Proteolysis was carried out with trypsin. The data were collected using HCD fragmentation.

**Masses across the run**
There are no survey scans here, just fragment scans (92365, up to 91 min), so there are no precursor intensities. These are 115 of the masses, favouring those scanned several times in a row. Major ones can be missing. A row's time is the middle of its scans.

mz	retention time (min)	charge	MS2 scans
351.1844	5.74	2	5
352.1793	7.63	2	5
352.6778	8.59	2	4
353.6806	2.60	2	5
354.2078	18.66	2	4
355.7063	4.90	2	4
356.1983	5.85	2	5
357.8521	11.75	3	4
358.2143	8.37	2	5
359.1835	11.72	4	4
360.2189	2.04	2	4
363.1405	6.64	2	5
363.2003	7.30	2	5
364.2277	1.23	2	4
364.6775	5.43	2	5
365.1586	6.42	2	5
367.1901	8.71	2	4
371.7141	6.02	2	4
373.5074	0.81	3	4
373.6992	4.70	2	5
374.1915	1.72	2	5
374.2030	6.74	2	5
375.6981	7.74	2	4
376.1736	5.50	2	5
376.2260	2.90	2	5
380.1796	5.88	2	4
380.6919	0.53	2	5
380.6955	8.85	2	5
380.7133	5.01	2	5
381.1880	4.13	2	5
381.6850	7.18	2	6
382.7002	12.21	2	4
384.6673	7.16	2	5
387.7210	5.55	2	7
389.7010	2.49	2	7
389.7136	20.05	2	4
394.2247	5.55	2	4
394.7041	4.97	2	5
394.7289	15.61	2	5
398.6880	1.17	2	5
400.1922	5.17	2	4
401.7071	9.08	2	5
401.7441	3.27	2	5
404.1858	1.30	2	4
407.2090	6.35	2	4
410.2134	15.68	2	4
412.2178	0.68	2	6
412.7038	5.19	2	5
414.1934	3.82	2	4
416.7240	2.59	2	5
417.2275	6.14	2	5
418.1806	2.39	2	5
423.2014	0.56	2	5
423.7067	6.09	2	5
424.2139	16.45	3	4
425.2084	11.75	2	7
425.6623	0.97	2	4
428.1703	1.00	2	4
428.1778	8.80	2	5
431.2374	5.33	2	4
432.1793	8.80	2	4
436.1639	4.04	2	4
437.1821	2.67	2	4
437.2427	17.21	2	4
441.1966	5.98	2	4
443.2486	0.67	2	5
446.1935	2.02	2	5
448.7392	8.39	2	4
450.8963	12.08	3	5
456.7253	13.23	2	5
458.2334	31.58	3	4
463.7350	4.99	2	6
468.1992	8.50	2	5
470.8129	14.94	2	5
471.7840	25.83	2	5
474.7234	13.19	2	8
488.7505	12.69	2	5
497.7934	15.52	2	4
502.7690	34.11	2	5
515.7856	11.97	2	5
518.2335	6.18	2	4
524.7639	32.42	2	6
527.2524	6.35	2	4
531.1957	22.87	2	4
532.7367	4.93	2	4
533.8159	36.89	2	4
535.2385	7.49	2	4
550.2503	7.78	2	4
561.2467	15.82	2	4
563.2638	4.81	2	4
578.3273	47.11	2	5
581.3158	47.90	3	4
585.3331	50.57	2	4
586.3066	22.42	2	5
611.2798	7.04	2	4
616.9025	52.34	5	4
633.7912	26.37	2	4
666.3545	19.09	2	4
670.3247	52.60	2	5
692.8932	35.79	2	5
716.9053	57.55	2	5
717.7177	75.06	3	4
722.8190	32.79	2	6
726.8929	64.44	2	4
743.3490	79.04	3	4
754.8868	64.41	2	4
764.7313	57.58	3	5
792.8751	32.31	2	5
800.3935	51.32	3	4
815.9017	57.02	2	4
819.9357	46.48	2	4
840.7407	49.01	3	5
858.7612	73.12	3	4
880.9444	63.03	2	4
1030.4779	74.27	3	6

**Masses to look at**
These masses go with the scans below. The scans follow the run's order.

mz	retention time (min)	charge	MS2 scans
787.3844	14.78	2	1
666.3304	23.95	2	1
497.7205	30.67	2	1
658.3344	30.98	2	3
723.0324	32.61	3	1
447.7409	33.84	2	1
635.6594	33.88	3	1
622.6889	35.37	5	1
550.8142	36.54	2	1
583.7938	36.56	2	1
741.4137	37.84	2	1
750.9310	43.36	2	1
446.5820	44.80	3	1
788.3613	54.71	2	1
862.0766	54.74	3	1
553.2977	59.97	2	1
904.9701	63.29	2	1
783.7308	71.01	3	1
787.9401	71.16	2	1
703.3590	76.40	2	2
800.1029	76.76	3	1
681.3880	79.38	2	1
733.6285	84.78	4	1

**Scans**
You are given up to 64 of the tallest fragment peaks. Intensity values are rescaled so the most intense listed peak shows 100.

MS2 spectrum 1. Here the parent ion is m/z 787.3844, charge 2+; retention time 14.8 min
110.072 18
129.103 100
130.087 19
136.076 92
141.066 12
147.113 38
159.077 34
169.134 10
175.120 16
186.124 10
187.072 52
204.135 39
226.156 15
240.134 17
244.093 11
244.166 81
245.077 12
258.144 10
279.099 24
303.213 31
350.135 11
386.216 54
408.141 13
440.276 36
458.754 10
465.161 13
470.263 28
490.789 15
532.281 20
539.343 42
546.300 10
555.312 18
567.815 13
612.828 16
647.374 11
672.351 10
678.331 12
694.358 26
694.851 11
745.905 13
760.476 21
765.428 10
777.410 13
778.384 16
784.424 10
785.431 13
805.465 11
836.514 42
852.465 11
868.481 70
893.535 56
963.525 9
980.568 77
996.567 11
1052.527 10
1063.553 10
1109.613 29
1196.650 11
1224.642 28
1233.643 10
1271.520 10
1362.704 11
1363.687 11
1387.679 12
Fragment matches:
110.07	imm. H
129.10	y1-H2O
130.09	y1-NH3
136.08	imm. Y
147.11	y1
159.08	a2
187.07	b2
245.08	int DE
279.10	int YD
303.21	y2
350.14	b3
408.14	int EYD
440.28	y3
465.16	b4
490.79	y9++
539.34	y4
546.30	y10-H2O++
555.31	y10++
612.83	y11++
694.36	y12++
778.38	precursor-H2O++
836.51	y7
893.54	y8
980.57	y9
1109.61	y10
1224.64	y11
Potential peptides:
  GEYDESGPSIVHRK - near certain

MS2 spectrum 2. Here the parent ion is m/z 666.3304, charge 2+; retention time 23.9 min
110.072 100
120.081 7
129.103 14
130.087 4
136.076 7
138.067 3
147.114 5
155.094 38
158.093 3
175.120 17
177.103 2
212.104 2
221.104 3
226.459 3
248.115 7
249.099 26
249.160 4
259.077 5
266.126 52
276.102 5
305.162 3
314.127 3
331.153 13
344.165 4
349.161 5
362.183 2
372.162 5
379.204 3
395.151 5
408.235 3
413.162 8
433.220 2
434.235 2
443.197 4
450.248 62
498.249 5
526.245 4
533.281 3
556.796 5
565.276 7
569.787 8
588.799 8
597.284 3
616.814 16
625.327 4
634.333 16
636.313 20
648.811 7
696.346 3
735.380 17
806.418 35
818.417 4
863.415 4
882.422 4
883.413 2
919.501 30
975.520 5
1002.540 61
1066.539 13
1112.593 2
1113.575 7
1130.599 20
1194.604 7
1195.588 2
Fragment matches:
110.07	imm. H
120.08	imm. F
158.09	y1-NH3
175.12	y1
248.12	b2-H2O
249.10	b2-NH3
266.13	b2
276.10	int QM(ox)
305.16	y2-NH3
349.16	b3-CH4SO
362.18	y3-NH3
395.15	b3-H2O
413.16	b3
433.22	y4-NH3
450.25	y4
498.25	a4
526.25	b4
533.28	b5-CH4SO
565.28	y5
588.80	y11-H2O++
597.28	b5
634.33	precursor-CH4SO++
636.31	y6
696.35	b6
735.38	y7
806.42	y8
818.42	b8-CH4SO
882.42	b8
919.50	y9
1002.54	y10-CH4SO
1066.54	y10
1130.60	y11-CH4SO
1194.60	y11
Potential peptides:
  HQM(ox)IAVADAGFR - near certain

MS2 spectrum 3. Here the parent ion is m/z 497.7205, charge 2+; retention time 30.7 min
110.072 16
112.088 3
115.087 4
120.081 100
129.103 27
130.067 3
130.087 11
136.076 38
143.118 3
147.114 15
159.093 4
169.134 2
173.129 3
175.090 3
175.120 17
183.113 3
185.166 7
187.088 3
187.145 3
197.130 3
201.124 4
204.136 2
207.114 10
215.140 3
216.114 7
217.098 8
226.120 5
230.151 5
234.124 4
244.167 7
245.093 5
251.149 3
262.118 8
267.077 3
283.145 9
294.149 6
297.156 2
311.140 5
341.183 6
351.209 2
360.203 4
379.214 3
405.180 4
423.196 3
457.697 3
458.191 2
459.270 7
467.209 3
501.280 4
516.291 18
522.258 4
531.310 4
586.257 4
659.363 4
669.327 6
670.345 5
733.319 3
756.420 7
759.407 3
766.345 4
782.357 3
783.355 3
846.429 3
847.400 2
Fragment matches:
120.08	imm. F
129.10	y1-H2O
130.09	y1-NH3
136.08	imm. Y
147.11	y1
230.15	y2-CH4SO
234.12	a2
245.09	b2-NH3
262.12	b2
283.15	int FY-CO
294.15	y2
311.14	int FY
405.18	y3-H2O
423.20	y3
522.26	y4-CH4SO
586.26	y4
669.33	y5-CH4SO
733.32	y5
Potential peptides:
  FNFYEM(ox)K - near certain

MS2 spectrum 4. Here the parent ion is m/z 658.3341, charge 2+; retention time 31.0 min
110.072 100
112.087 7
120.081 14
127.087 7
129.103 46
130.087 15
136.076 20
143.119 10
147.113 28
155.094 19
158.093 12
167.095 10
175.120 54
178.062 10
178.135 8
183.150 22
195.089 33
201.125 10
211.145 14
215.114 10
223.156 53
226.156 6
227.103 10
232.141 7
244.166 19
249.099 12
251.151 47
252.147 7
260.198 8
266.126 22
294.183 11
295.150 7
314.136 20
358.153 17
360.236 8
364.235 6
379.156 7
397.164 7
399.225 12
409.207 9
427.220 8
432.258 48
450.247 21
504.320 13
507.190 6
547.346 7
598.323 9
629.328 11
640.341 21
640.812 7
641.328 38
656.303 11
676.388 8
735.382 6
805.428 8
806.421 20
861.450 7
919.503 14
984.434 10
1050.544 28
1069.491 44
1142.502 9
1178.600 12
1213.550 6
Relative to scan 2, the neutral mass is about 15.99 Da lighter. The peaks in common include scan 2's b2, y1, y4, y7, y8 and y9. Shifted by that mass: scan 2's b3 to 397.16, y10 to 1050.54, y11 to 1178.60.
Fragment matches:
110.07	imm. H
112.09	imm. R-NH3
120.08	imm. F
158.09	y1-NH3
175.12	y1
249.10	b2-NH3
266.13	b2
379.16	b3-H2O
397.16	b3
450.25	y4
735.38	y7
806.42	y8
919.50	y9
1050.54	y10
1178.60	y11
Potential peptides:
  HQMIAVADAGFR - near certain

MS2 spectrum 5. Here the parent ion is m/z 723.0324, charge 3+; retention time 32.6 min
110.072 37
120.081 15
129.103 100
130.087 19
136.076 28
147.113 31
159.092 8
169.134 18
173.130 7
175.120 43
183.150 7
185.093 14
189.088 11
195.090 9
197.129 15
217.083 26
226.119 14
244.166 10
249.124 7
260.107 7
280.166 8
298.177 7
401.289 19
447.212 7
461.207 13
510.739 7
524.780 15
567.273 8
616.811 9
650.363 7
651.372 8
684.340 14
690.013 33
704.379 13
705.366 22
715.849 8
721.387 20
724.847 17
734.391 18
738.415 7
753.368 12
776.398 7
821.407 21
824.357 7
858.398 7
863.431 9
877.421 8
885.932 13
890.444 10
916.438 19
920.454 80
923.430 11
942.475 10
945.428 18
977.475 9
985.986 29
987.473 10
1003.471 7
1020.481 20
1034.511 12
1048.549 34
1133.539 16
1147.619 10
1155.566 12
Fragment matches:
110.07	imm. H
169.13	a2
175.12	y1
197.13	b2
280.17	int PSL-H2O
298.18	int PSL
401.29	y3
510.74	b9++
524.78	y9++
690.01	y18+++
734.39	y6
821.41	y14++
863.43	y7
877.42	y15-NH3++
885.93	y15++
920.45	y8
942.48	y16++
977.48	y17-NH3++
985.99	y17++
1020.48	b9
1034.51	y18++
1048.55	y9
1147.62	y10
Potential peptides:
  VPSLEHNNEVKGESMDLIR - near certain

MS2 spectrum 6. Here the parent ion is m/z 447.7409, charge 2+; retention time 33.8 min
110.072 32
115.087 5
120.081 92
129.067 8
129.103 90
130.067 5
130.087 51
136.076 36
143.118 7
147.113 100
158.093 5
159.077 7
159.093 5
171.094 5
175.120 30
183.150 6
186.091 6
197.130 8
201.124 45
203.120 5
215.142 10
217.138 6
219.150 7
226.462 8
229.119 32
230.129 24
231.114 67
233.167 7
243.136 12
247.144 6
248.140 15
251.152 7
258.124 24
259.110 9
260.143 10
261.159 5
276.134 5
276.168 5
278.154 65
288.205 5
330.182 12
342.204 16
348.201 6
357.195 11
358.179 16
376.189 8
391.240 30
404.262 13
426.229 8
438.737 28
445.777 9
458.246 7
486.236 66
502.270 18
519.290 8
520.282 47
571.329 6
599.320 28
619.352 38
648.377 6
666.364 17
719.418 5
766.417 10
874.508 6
Fragment matches:
120.08	imm. F
129.10	y1-H2O
130.09	y1-NH3
147.11	y1
201.12	int VE-CO
219.15	int FV-CO
229.12	int VE
243.14	int EI
247.14	int FV
248.14	a2
258.12	b2-H2O
259.11	b2-NH3
260.14	y2-H2O
276.13	b2
278.15	y2
342.20	int VEI
357.20	b3-H2O
358.18	b3-NH3
376.19	int FVE
391.24	y3
438.74	precursor-H2O++
486.24	b4-H2O
502.27	y4-H2O
520.28	y4
599.32	b5-H2O
619.35	y5
766.42	y6
Potential peptides:
  QFVEIMK - near certain

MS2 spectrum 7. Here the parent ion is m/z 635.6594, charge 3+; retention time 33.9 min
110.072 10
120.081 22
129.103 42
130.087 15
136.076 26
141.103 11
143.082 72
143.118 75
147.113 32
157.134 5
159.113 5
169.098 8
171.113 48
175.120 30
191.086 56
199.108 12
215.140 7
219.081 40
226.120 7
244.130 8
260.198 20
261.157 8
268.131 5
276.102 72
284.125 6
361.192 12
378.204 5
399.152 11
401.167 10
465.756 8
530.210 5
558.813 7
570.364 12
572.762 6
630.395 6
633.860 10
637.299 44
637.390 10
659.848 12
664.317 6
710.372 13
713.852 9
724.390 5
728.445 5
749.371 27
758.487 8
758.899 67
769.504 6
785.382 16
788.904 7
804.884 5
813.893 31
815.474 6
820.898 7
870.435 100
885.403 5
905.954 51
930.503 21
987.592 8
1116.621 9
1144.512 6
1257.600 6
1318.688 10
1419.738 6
Fragment matches:
129.10	y1-H2O
130.09	y1-NH3
147.11	y1
191.09	a2
219.08	b2
260.20	y2
276.10	b3
401.17	int PTSD
530.21	int PTSDE
558.81	y9++
659.85	y11++
710.37	y12++
758.49	y6
758.90	y13++
987.59	y8
1116.62	y9
1318.69	y11
1419.74	y12
Potential peptides:
  SMGLPTSDETQKQEILK - near certain

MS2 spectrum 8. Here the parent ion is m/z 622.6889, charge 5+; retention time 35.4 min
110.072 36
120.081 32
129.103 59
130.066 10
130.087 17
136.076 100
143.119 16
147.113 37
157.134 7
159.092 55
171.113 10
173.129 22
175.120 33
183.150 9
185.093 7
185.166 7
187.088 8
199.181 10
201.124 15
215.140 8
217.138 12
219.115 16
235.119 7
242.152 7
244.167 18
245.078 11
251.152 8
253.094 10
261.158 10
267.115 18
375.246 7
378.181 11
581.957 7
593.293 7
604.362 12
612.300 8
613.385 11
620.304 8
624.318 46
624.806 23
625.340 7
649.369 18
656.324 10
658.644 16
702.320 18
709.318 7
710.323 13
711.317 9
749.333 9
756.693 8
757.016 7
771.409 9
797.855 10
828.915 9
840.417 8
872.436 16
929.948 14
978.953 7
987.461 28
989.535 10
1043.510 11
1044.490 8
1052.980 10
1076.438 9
Fragment matches:
110.07	imm. H
129.10	y1-H2O
130.09	y1-NH3
136.08	imm. Y
147.11	y1
159.09	imm. W
235.12	int PH
242.15	int IQ
244.17	y2
245.08	b2
581.96	y14+++
620.30	y15+++
649.37	y10++
656.32	b6
658.64	y16+++
702.32	y17+++
771.41	y12++
828.92	y13++
872.44	y14++
929.95	y15++
978.95	y16-NH3++
987.46	y16++
1052.98	y17++
Potential peptides:
  EDVIQAWYMDDSDEDQRLPHHREPK - very likely

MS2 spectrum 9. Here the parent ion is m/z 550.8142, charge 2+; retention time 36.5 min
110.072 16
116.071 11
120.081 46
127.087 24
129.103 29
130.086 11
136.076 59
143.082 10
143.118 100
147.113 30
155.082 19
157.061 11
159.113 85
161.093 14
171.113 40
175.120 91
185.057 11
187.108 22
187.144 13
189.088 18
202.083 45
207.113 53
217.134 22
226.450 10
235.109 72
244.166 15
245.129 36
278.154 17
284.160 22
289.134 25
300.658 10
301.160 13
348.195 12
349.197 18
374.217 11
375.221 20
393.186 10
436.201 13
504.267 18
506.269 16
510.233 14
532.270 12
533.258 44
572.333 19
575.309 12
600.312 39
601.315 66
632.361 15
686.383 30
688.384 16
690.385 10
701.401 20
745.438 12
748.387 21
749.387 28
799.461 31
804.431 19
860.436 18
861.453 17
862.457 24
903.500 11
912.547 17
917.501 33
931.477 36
Fragment matches:
110.07	imm. H
120.08	imm. F
161.09	a2
175.12	y1
189.09	b2
278.15	y4-NH3++
284.16	b3-H2O
572.33	y4
686.38	y5
799.46	y6
912.55	y7
Potential peptides:
  STLLNHLFR - near certain
Another precursor seems to contribute: GIAGDLAEEVK [z=2] - y1 147.11, b2 171.11, y4 504.27, y5 575.31, y8 860.44, y9 931.48

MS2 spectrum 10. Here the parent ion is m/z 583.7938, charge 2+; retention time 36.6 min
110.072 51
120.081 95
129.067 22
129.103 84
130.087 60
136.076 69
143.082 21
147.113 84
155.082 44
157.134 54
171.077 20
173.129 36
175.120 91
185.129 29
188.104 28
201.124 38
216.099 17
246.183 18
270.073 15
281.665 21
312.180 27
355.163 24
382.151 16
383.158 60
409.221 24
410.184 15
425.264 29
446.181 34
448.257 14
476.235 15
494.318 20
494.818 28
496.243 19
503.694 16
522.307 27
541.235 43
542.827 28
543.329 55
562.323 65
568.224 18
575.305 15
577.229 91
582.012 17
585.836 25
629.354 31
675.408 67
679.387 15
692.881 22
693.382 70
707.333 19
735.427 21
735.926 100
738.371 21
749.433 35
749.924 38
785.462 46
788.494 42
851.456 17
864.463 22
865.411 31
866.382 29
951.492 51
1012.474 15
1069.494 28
Fragment matches:
120.08	imm. F
175.12	y1
188.10	a2
216.10	b2
409.22	y3
522.31	y4
749.43	y6
864.46	y7
951.49	y8
Potential peptides:
  NTSDNLLFSR - near certain

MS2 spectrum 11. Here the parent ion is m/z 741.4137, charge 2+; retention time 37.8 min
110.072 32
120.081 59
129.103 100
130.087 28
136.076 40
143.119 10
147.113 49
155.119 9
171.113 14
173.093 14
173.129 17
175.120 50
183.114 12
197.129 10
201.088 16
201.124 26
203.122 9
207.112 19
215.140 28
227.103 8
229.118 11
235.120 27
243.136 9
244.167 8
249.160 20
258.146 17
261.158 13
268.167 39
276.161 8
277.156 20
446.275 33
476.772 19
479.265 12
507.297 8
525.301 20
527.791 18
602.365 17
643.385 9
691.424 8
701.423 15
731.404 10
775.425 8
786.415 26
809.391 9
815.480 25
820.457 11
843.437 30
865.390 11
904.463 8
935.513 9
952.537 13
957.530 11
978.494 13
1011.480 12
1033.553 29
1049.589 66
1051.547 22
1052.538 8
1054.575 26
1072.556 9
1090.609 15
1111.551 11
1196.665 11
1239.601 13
Fragment matches:
110.07	imm. H
120.08	imm. F
173.09	b2
175.12	y1
258.15	int GVT
268.17	b3-H2O
476.77	y9++
525.30	y10++
602.37	y6
815.48	y8
935.51	y9-NH3
952.54	y9
1033.55	b10-NH3
1049.59	y10
1196.67	y11
Potential peptides:
  ATIFPHNVGLGVTR - near certain

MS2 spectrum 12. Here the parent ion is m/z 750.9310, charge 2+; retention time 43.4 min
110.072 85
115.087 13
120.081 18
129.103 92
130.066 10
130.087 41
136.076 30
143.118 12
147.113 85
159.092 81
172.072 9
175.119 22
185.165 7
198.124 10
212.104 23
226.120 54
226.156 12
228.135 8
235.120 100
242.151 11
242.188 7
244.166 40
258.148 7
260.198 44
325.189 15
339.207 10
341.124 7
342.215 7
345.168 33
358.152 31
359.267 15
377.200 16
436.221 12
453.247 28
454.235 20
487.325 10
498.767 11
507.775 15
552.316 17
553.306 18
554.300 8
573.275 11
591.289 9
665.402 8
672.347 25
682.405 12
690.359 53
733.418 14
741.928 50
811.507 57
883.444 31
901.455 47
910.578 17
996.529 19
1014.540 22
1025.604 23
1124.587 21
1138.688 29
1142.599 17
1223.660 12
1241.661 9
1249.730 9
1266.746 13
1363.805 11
Fragment matches:
110.07	imm. H
129.10	y1-H2O
130.09	y1-NH3
147.11	y1
198.12	int PQ-CO
212.10	int PN
226.12	int PQ
228.14	int NL
235.12	b2
242.15	int QI
242.19	y2-H2O
260.20	y2
325.19	int PNL
339.21	int PQI
345.17	b3-H2O
359.27	y3
453.25	int PNLQ
454.24	int PQID
487.33	y4
498.77	b9-H2O++
507.78	b9++
552.32	int PNLQV
573.28	b5-H2O
591.29	b5
665.40	int PNLQVI
672.35	b6-H2O
682.41	y12++
690.36	b6
741.93	precursor-H2O++
811.51	y7
883.44	b8-H2O
901.46	b8
910.58	y8
996.53	b9-H2O
1014.54	b9
1025.60	y9
1124.59	b10-H2O
1138.69	y10
1142.60	b10
1223.66	b11-H2O
1241.66	b11
1249.73	y11-NH3
1266.75	y11
1363.81	y12
Potential peptides:
  HPQIDVPNLQVIK - near certain

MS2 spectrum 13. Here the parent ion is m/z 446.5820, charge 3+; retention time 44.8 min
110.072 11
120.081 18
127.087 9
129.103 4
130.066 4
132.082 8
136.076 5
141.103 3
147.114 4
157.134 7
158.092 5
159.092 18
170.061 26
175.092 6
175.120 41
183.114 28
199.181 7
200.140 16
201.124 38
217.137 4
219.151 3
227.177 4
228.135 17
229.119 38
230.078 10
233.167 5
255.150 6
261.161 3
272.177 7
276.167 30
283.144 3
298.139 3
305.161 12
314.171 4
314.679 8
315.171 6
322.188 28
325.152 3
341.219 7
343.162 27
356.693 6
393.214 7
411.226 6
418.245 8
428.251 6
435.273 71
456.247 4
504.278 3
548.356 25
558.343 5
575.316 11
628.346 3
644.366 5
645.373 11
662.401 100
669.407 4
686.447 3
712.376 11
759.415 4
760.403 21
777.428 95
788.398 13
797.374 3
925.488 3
Fragment matches:
110.07	imm. H
158.09	y1-NH3
159.09	imm. W
175.12	y1
272.18	a2
276.17	y2
356.69	y6++
504.28	y4
575.32	y5
712.38	y6
925.49	y8
Potential peptides:
  WLLNVHAIDTR - near certain
Another precursor seems to contribute: LDNILFR [z=2] - b2 229.12, y2 322.19, b3 343.16, y3 435.27, b4 456.25, y4 548.36, y5 662.40, y6 777.43

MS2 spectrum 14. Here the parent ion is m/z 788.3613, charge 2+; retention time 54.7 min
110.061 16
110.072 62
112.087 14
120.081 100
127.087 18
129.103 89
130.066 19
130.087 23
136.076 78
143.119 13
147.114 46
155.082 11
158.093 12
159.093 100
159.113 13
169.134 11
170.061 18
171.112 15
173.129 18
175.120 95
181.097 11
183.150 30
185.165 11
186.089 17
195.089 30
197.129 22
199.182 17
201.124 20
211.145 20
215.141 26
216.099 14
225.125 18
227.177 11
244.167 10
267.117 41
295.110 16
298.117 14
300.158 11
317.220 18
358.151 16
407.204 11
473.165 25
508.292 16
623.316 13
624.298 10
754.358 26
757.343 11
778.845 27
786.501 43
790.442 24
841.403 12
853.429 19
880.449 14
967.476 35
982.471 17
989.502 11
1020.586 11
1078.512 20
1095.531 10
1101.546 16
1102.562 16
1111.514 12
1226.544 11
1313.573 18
Fragment matches:
129.10	y1-H2O
130.09	y1-NH3
136.08	imm. Y
147.11	y1
159.09	imm. W
267.12	a2
295.11	b2
317.22	y3
880.45	y8
967.48	y9
1078.51	y10-NH3
1095.53	y10
Potential peptides:
  MYWQSN(deam)GDYLAVK - likely

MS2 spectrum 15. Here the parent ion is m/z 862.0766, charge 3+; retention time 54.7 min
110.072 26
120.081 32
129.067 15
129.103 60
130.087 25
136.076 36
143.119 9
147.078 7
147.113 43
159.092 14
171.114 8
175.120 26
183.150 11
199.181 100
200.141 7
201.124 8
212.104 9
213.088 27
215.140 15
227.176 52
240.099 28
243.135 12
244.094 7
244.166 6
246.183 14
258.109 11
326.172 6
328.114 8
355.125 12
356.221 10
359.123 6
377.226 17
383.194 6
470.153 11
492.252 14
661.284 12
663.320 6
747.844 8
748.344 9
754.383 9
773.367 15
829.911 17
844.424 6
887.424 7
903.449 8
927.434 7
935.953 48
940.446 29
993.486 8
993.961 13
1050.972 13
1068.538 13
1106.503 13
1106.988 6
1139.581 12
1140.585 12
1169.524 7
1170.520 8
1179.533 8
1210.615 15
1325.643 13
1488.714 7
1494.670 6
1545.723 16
Fragment matches:
129.10	y1-H2O
130.09	y1-NH3
136.08	imm. Y
143.12	int LG-CO
147.11	y1
171.11	int LG
199.18	a2
200.14	int AK
213.09	int DP
215.14	int LE-CO
227.18	b2
240.10	int EQ-H2O
243.14	int LE
244.09	int QD
246.18	y2
258.11	int EQ
326.17	int PDL
328.11	int DDP
356.22	b3
359.12	int QDD
377.23	y3
383.19	int PDLG
492.25	y4
661.28	int PDLGYD
663.32	y12++
754.38	y6
773.37	y14++
829.91	y15++
887.42	y16++
927.43	y17-NH3++
935.95	y17++
940.45	y8
1050.97	y19++
1068.54	y9
1106.50	y20-NH3++
1139.58	y10
1140.59	y10 M+1
1170.52	y21-H2O++
1179.53	y21++
1210.62	y11
1325.64	y12
1488.71	y13
1545.72	y14
Potential peptides:
  LLEQDDPDLGYDAAKGEYVDMVK - near certain

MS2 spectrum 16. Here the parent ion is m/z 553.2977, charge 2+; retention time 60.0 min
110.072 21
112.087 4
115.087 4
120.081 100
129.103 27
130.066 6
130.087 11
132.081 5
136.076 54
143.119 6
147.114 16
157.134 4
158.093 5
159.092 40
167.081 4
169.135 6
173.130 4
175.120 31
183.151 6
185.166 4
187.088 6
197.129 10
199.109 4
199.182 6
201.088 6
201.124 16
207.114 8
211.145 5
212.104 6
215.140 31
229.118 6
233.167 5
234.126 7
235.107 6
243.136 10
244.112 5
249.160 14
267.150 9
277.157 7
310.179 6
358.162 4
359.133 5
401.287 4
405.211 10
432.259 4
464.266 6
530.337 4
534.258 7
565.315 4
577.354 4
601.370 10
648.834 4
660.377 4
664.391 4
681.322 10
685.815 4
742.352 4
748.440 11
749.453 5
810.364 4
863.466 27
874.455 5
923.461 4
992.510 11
Fragment matches:
112.09	imm. R-NH3
120.08	imm. F
158.09	y1-NH3
175.12	y1
215.14	a2
243.14	b2
358.16	b3
401.29	y3
530.34	y4
601.37	y5
748.44	y6
863.47	y7
992.51	y8
Potential peptides:
  LEDFAELLR - near certain

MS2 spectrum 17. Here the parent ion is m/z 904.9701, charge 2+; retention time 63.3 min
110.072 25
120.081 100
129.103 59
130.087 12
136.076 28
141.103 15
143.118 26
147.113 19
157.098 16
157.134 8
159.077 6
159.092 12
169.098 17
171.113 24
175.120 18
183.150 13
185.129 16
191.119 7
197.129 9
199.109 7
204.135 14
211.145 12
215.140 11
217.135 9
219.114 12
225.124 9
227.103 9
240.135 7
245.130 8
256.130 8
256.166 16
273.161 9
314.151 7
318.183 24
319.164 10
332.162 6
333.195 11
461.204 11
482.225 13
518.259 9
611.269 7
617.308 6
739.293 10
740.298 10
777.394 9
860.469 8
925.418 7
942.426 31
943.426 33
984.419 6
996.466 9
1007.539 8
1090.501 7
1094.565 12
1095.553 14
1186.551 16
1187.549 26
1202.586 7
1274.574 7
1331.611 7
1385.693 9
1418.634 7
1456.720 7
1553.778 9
Fragment matches:
120.08	imm. F
129.10	a2
130.09	y1-NH3
147.11	y1
157.10	b2
159.09	imm. W
256.13	int PAS
256.17	b3
333.20	y2
777.39	y14++
860.47	y7
1007.54	y8
1094.57	y9
1385.69	y12
1456.72	y13
1553.78	y14
Potential peptides:
  GVVPASGFSFSAQQIWK - near certain
Another precursor seems to contribute: AVFASGSPFPSFEYDGK [z=2] - b2 171.11, y2 204.14, b3 318.18, y3 319.16, y4 482.23, y5 611.27, y8 942.43, y10 1186.55

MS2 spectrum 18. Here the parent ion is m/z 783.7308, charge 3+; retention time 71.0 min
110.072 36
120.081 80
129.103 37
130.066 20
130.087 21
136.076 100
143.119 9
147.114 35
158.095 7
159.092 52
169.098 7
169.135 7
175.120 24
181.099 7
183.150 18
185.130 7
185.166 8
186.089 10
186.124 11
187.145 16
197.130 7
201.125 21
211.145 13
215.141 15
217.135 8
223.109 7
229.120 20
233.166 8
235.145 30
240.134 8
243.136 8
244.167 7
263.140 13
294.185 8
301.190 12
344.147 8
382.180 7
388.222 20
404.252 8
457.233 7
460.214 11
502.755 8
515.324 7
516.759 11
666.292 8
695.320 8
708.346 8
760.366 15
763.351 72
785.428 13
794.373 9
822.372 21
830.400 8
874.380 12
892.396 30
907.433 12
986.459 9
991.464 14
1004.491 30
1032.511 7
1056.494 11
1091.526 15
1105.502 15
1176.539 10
Fragment matches:
110.07	imm. H
120.08	imm. F
136.08	imm. Y
158.10	y1-NH3
159.09	imm. W
175.12	y1
382.18	int FSF
460.21	b7++
502.76	y8++
516.76	b8++
760.37	y6
794.37	a6
822.37	b6
907.43	y7
1004.49	y8
1032.51	b8
1091.53	y9
Potential peptides:
  WDHFHVPLLLSPFSFSTYR - very likely

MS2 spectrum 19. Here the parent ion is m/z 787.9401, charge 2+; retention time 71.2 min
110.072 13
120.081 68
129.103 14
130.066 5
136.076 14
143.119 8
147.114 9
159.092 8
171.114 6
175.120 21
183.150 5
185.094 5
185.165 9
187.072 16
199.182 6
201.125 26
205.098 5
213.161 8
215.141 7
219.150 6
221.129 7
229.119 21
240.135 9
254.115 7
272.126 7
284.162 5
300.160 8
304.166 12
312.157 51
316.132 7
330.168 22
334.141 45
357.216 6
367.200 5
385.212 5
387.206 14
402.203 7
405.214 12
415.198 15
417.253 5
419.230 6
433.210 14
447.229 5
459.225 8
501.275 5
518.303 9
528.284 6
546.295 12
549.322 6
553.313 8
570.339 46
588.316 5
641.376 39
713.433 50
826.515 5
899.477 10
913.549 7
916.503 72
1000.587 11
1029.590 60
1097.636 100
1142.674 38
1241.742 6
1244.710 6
Fragment matches:
120.08	imm. F
175.12	y1
185.17	int VL-CO
187.07	b2
205.10	int GF
213.16	int VL
240.14	int APA
304.17	int GFV
316.13	b3-H2O
334.14	b3
387.21	int FAPA
405.21	a4
415.20	b4-H2O
417.25	int GFVL
433.21	b4
518.30	a5
528.28	b5-H2O
546.30	b5
553.31	y6-NH3
570.34	y6
641.38	y7
899.48	y9-NH3
916.50	y9
1029.59	y10
1142.67	y11
1241.74	y12
Potential peptides:
  EGFVLLQFAPAAGVR - near certain

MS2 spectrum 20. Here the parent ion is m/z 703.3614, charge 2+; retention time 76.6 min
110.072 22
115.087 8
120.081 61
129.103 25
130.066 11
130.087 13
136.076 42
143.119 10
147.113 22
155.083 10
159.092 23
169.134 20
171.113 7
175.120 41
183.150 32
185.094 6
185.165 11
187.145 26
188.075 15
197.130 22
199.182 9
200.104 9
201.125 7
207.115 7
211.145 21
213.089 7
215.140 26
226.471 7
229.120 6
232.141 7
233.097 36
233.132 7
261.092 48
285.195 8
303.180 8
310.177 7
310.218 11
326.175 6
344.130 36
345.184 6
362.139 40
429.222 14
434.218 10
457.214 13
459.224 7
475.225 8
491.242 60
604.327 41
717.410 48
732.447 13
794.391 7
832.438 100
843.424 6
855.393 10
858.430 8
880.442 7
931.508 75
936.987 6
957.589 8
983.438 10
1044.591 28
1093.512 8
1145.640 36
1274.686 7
Fragment matches:
143.12	int LG-CO
171.11	int LG
175.12	y1
187.15	int TL-CO
197.13	int TL-H2O
201.13	int DL-CO
215.14	int TL
229.12	int DL
232.14	y2
233.10	a2
261.09	b2
303.18	y3
344.13	b3-H2O
362.14	b3
434.22	y4
457.21	b4-H2O
475.23	b4
491.24	y5
604.33	y6
717.41	y7
832.44	y8
931.51	y9
1044.59	y10
1145.64	y11
1274.69	y12
Potential peptides:
  METLVDLLGMAGR - near certain

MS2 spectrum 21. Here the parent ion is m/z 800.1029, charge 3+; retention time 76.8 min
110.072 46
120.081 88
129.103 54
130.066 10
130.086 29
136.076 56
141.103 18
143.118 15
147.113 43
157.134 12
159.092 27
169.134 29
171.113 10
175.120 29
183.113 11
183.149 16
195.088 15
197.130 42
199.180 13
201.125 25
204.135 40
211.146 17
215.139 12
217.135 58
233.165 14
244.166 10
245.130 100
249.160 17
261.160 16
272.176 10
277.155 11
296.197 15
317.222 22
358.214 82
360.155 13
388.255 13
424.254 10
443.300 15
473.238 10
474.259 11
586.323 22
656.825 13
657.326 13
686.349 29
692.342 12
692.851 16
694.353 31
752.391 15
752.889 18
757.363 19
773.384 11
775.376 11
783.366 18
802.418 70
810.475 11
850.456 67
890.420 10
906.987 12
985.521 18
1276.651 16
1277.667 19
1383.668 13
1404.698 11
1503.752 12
Fragment matches:
110.07	imm. H
120.08	imm. F
129.10	y1-H2O
130.09	y1-NH3
147.11	y1
201.13	a2
204.14	y2
296.20	int PVV
317.22	y3
358.21	int PFL
360.16	int DPF
388.26	y4
424.25	int PVVQ
473.24	b4
586.32	b5
694.35	y13-NH3++
752.39	y14++
752.89	y14++ M+1
850.46	y16++
906.99	y17++
985.52	y9
1276.65	y12
1404.70	y13
1503.75	y14
Potential peptides:
  LDPFLLPVVQGSFHNFQAAIGK - near certain

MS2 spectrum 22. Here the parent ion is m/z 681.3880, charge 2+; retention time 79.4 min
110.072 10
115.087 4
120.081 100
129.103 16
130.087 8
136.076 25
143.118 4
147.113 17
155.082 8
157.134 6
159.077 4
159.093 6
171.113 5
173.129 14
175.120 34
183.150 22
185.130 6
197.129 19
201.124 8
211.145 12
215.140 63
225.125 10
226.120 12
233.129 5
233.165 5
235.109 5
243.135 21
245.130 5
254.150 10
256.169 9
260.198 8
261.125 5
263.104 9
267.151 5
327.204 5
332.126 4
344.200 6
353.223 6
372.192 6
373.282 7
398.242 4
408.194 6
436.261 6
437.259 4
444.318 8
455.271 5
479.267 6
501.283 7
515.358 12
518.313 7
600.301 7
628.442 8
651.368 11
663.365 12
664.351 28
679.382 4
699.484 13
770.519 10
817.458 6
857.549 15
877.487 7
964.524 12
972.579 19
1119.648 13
Fragment matches:
120.08	imm. F
129.10	y1-H2O
130.09	y1-NH3
147.11	y1
157.13	int AL-CO
159.08	int SA
185.13	int AL
215.14	a2
225.13	b2-H2O
235.11	int FD-CO
243.14	b2
256.17	int AAL
260.20	y2
263.10	int FD
327.20	int AALA
372.19	b3-H2O
373.28	y3
444.32	y4
515.36	y5
628.44	y6
699.48	y7
770.52	y8
857.55	y9
972.58	y10
1119.65	y11
Potential peptides:
  ELFDSAALAALLK - near certain

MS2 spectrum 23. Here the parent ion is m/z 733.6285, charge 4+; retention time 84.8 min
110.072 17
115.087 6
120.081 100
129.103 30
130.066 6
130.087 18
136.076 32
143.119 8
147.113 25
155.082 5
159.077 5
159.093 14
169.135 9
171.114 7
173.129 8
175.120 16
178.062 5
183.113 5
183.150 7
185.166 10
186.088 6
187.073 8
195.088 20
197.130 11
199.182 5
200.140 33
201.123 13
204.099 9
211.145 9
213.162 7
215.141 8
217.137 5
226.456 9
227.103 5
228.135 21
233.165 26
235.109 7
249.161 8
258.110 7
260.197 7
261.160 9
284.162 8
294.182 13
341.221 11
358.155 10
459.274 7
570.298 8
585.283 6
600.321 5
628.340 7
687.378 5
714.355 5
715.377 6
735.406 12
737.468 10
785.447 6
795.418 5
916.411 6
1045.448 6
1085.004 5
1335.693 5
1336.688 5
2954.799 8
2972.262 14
Fragment matches: none
Potential peptides: no confident match

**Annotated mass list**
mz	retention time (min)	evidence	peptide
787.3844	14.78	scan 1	GEYDESGPSIVHRK
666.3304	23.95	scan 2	HQM(ox)IAVADAGFR
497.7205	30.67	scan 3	FNFYEM(ox)K
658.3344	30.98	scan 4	HQMIAVADAGFR
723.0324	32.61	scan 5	VPSLEHNNEVKGESMDLIR
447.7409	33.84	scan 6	QFVEIMK
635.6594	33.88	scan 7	SMGLPTSDETQKQEILK
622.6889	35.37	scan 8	EDVIQAWYMDDSDEDQRLPHHREPK
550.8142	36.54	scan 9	STLLNHLFR
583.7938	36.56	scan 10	NTSDNLLFSR
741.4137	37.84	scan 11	ATIFPHNVGLGVTR
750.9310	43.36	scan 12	HPQIDVPNLQVIK
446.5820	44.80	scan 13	WLLNVHAIDTR
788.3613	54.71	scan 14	MYWQSN(deam)GDYLAVK (uncertain)
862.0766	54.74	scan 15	LLEQDDPDLGYDAAKGEYVDMVK
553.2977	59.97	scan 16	LEDFAELLR
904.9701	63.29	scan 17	GVVPASGFSFSAQQIWK
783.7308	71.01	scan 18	WDHFHVPLLLSPFSFSTYR
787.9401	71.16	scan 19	EGFVLLQFAPAAGVR
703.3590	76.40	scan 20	METLVDLLGMAGR
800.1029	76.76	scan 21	LDPFLLPVVQGSFHNFQAAIGK
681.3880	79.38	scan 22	ELFDSAALAALLK
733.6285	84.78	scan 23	not assigned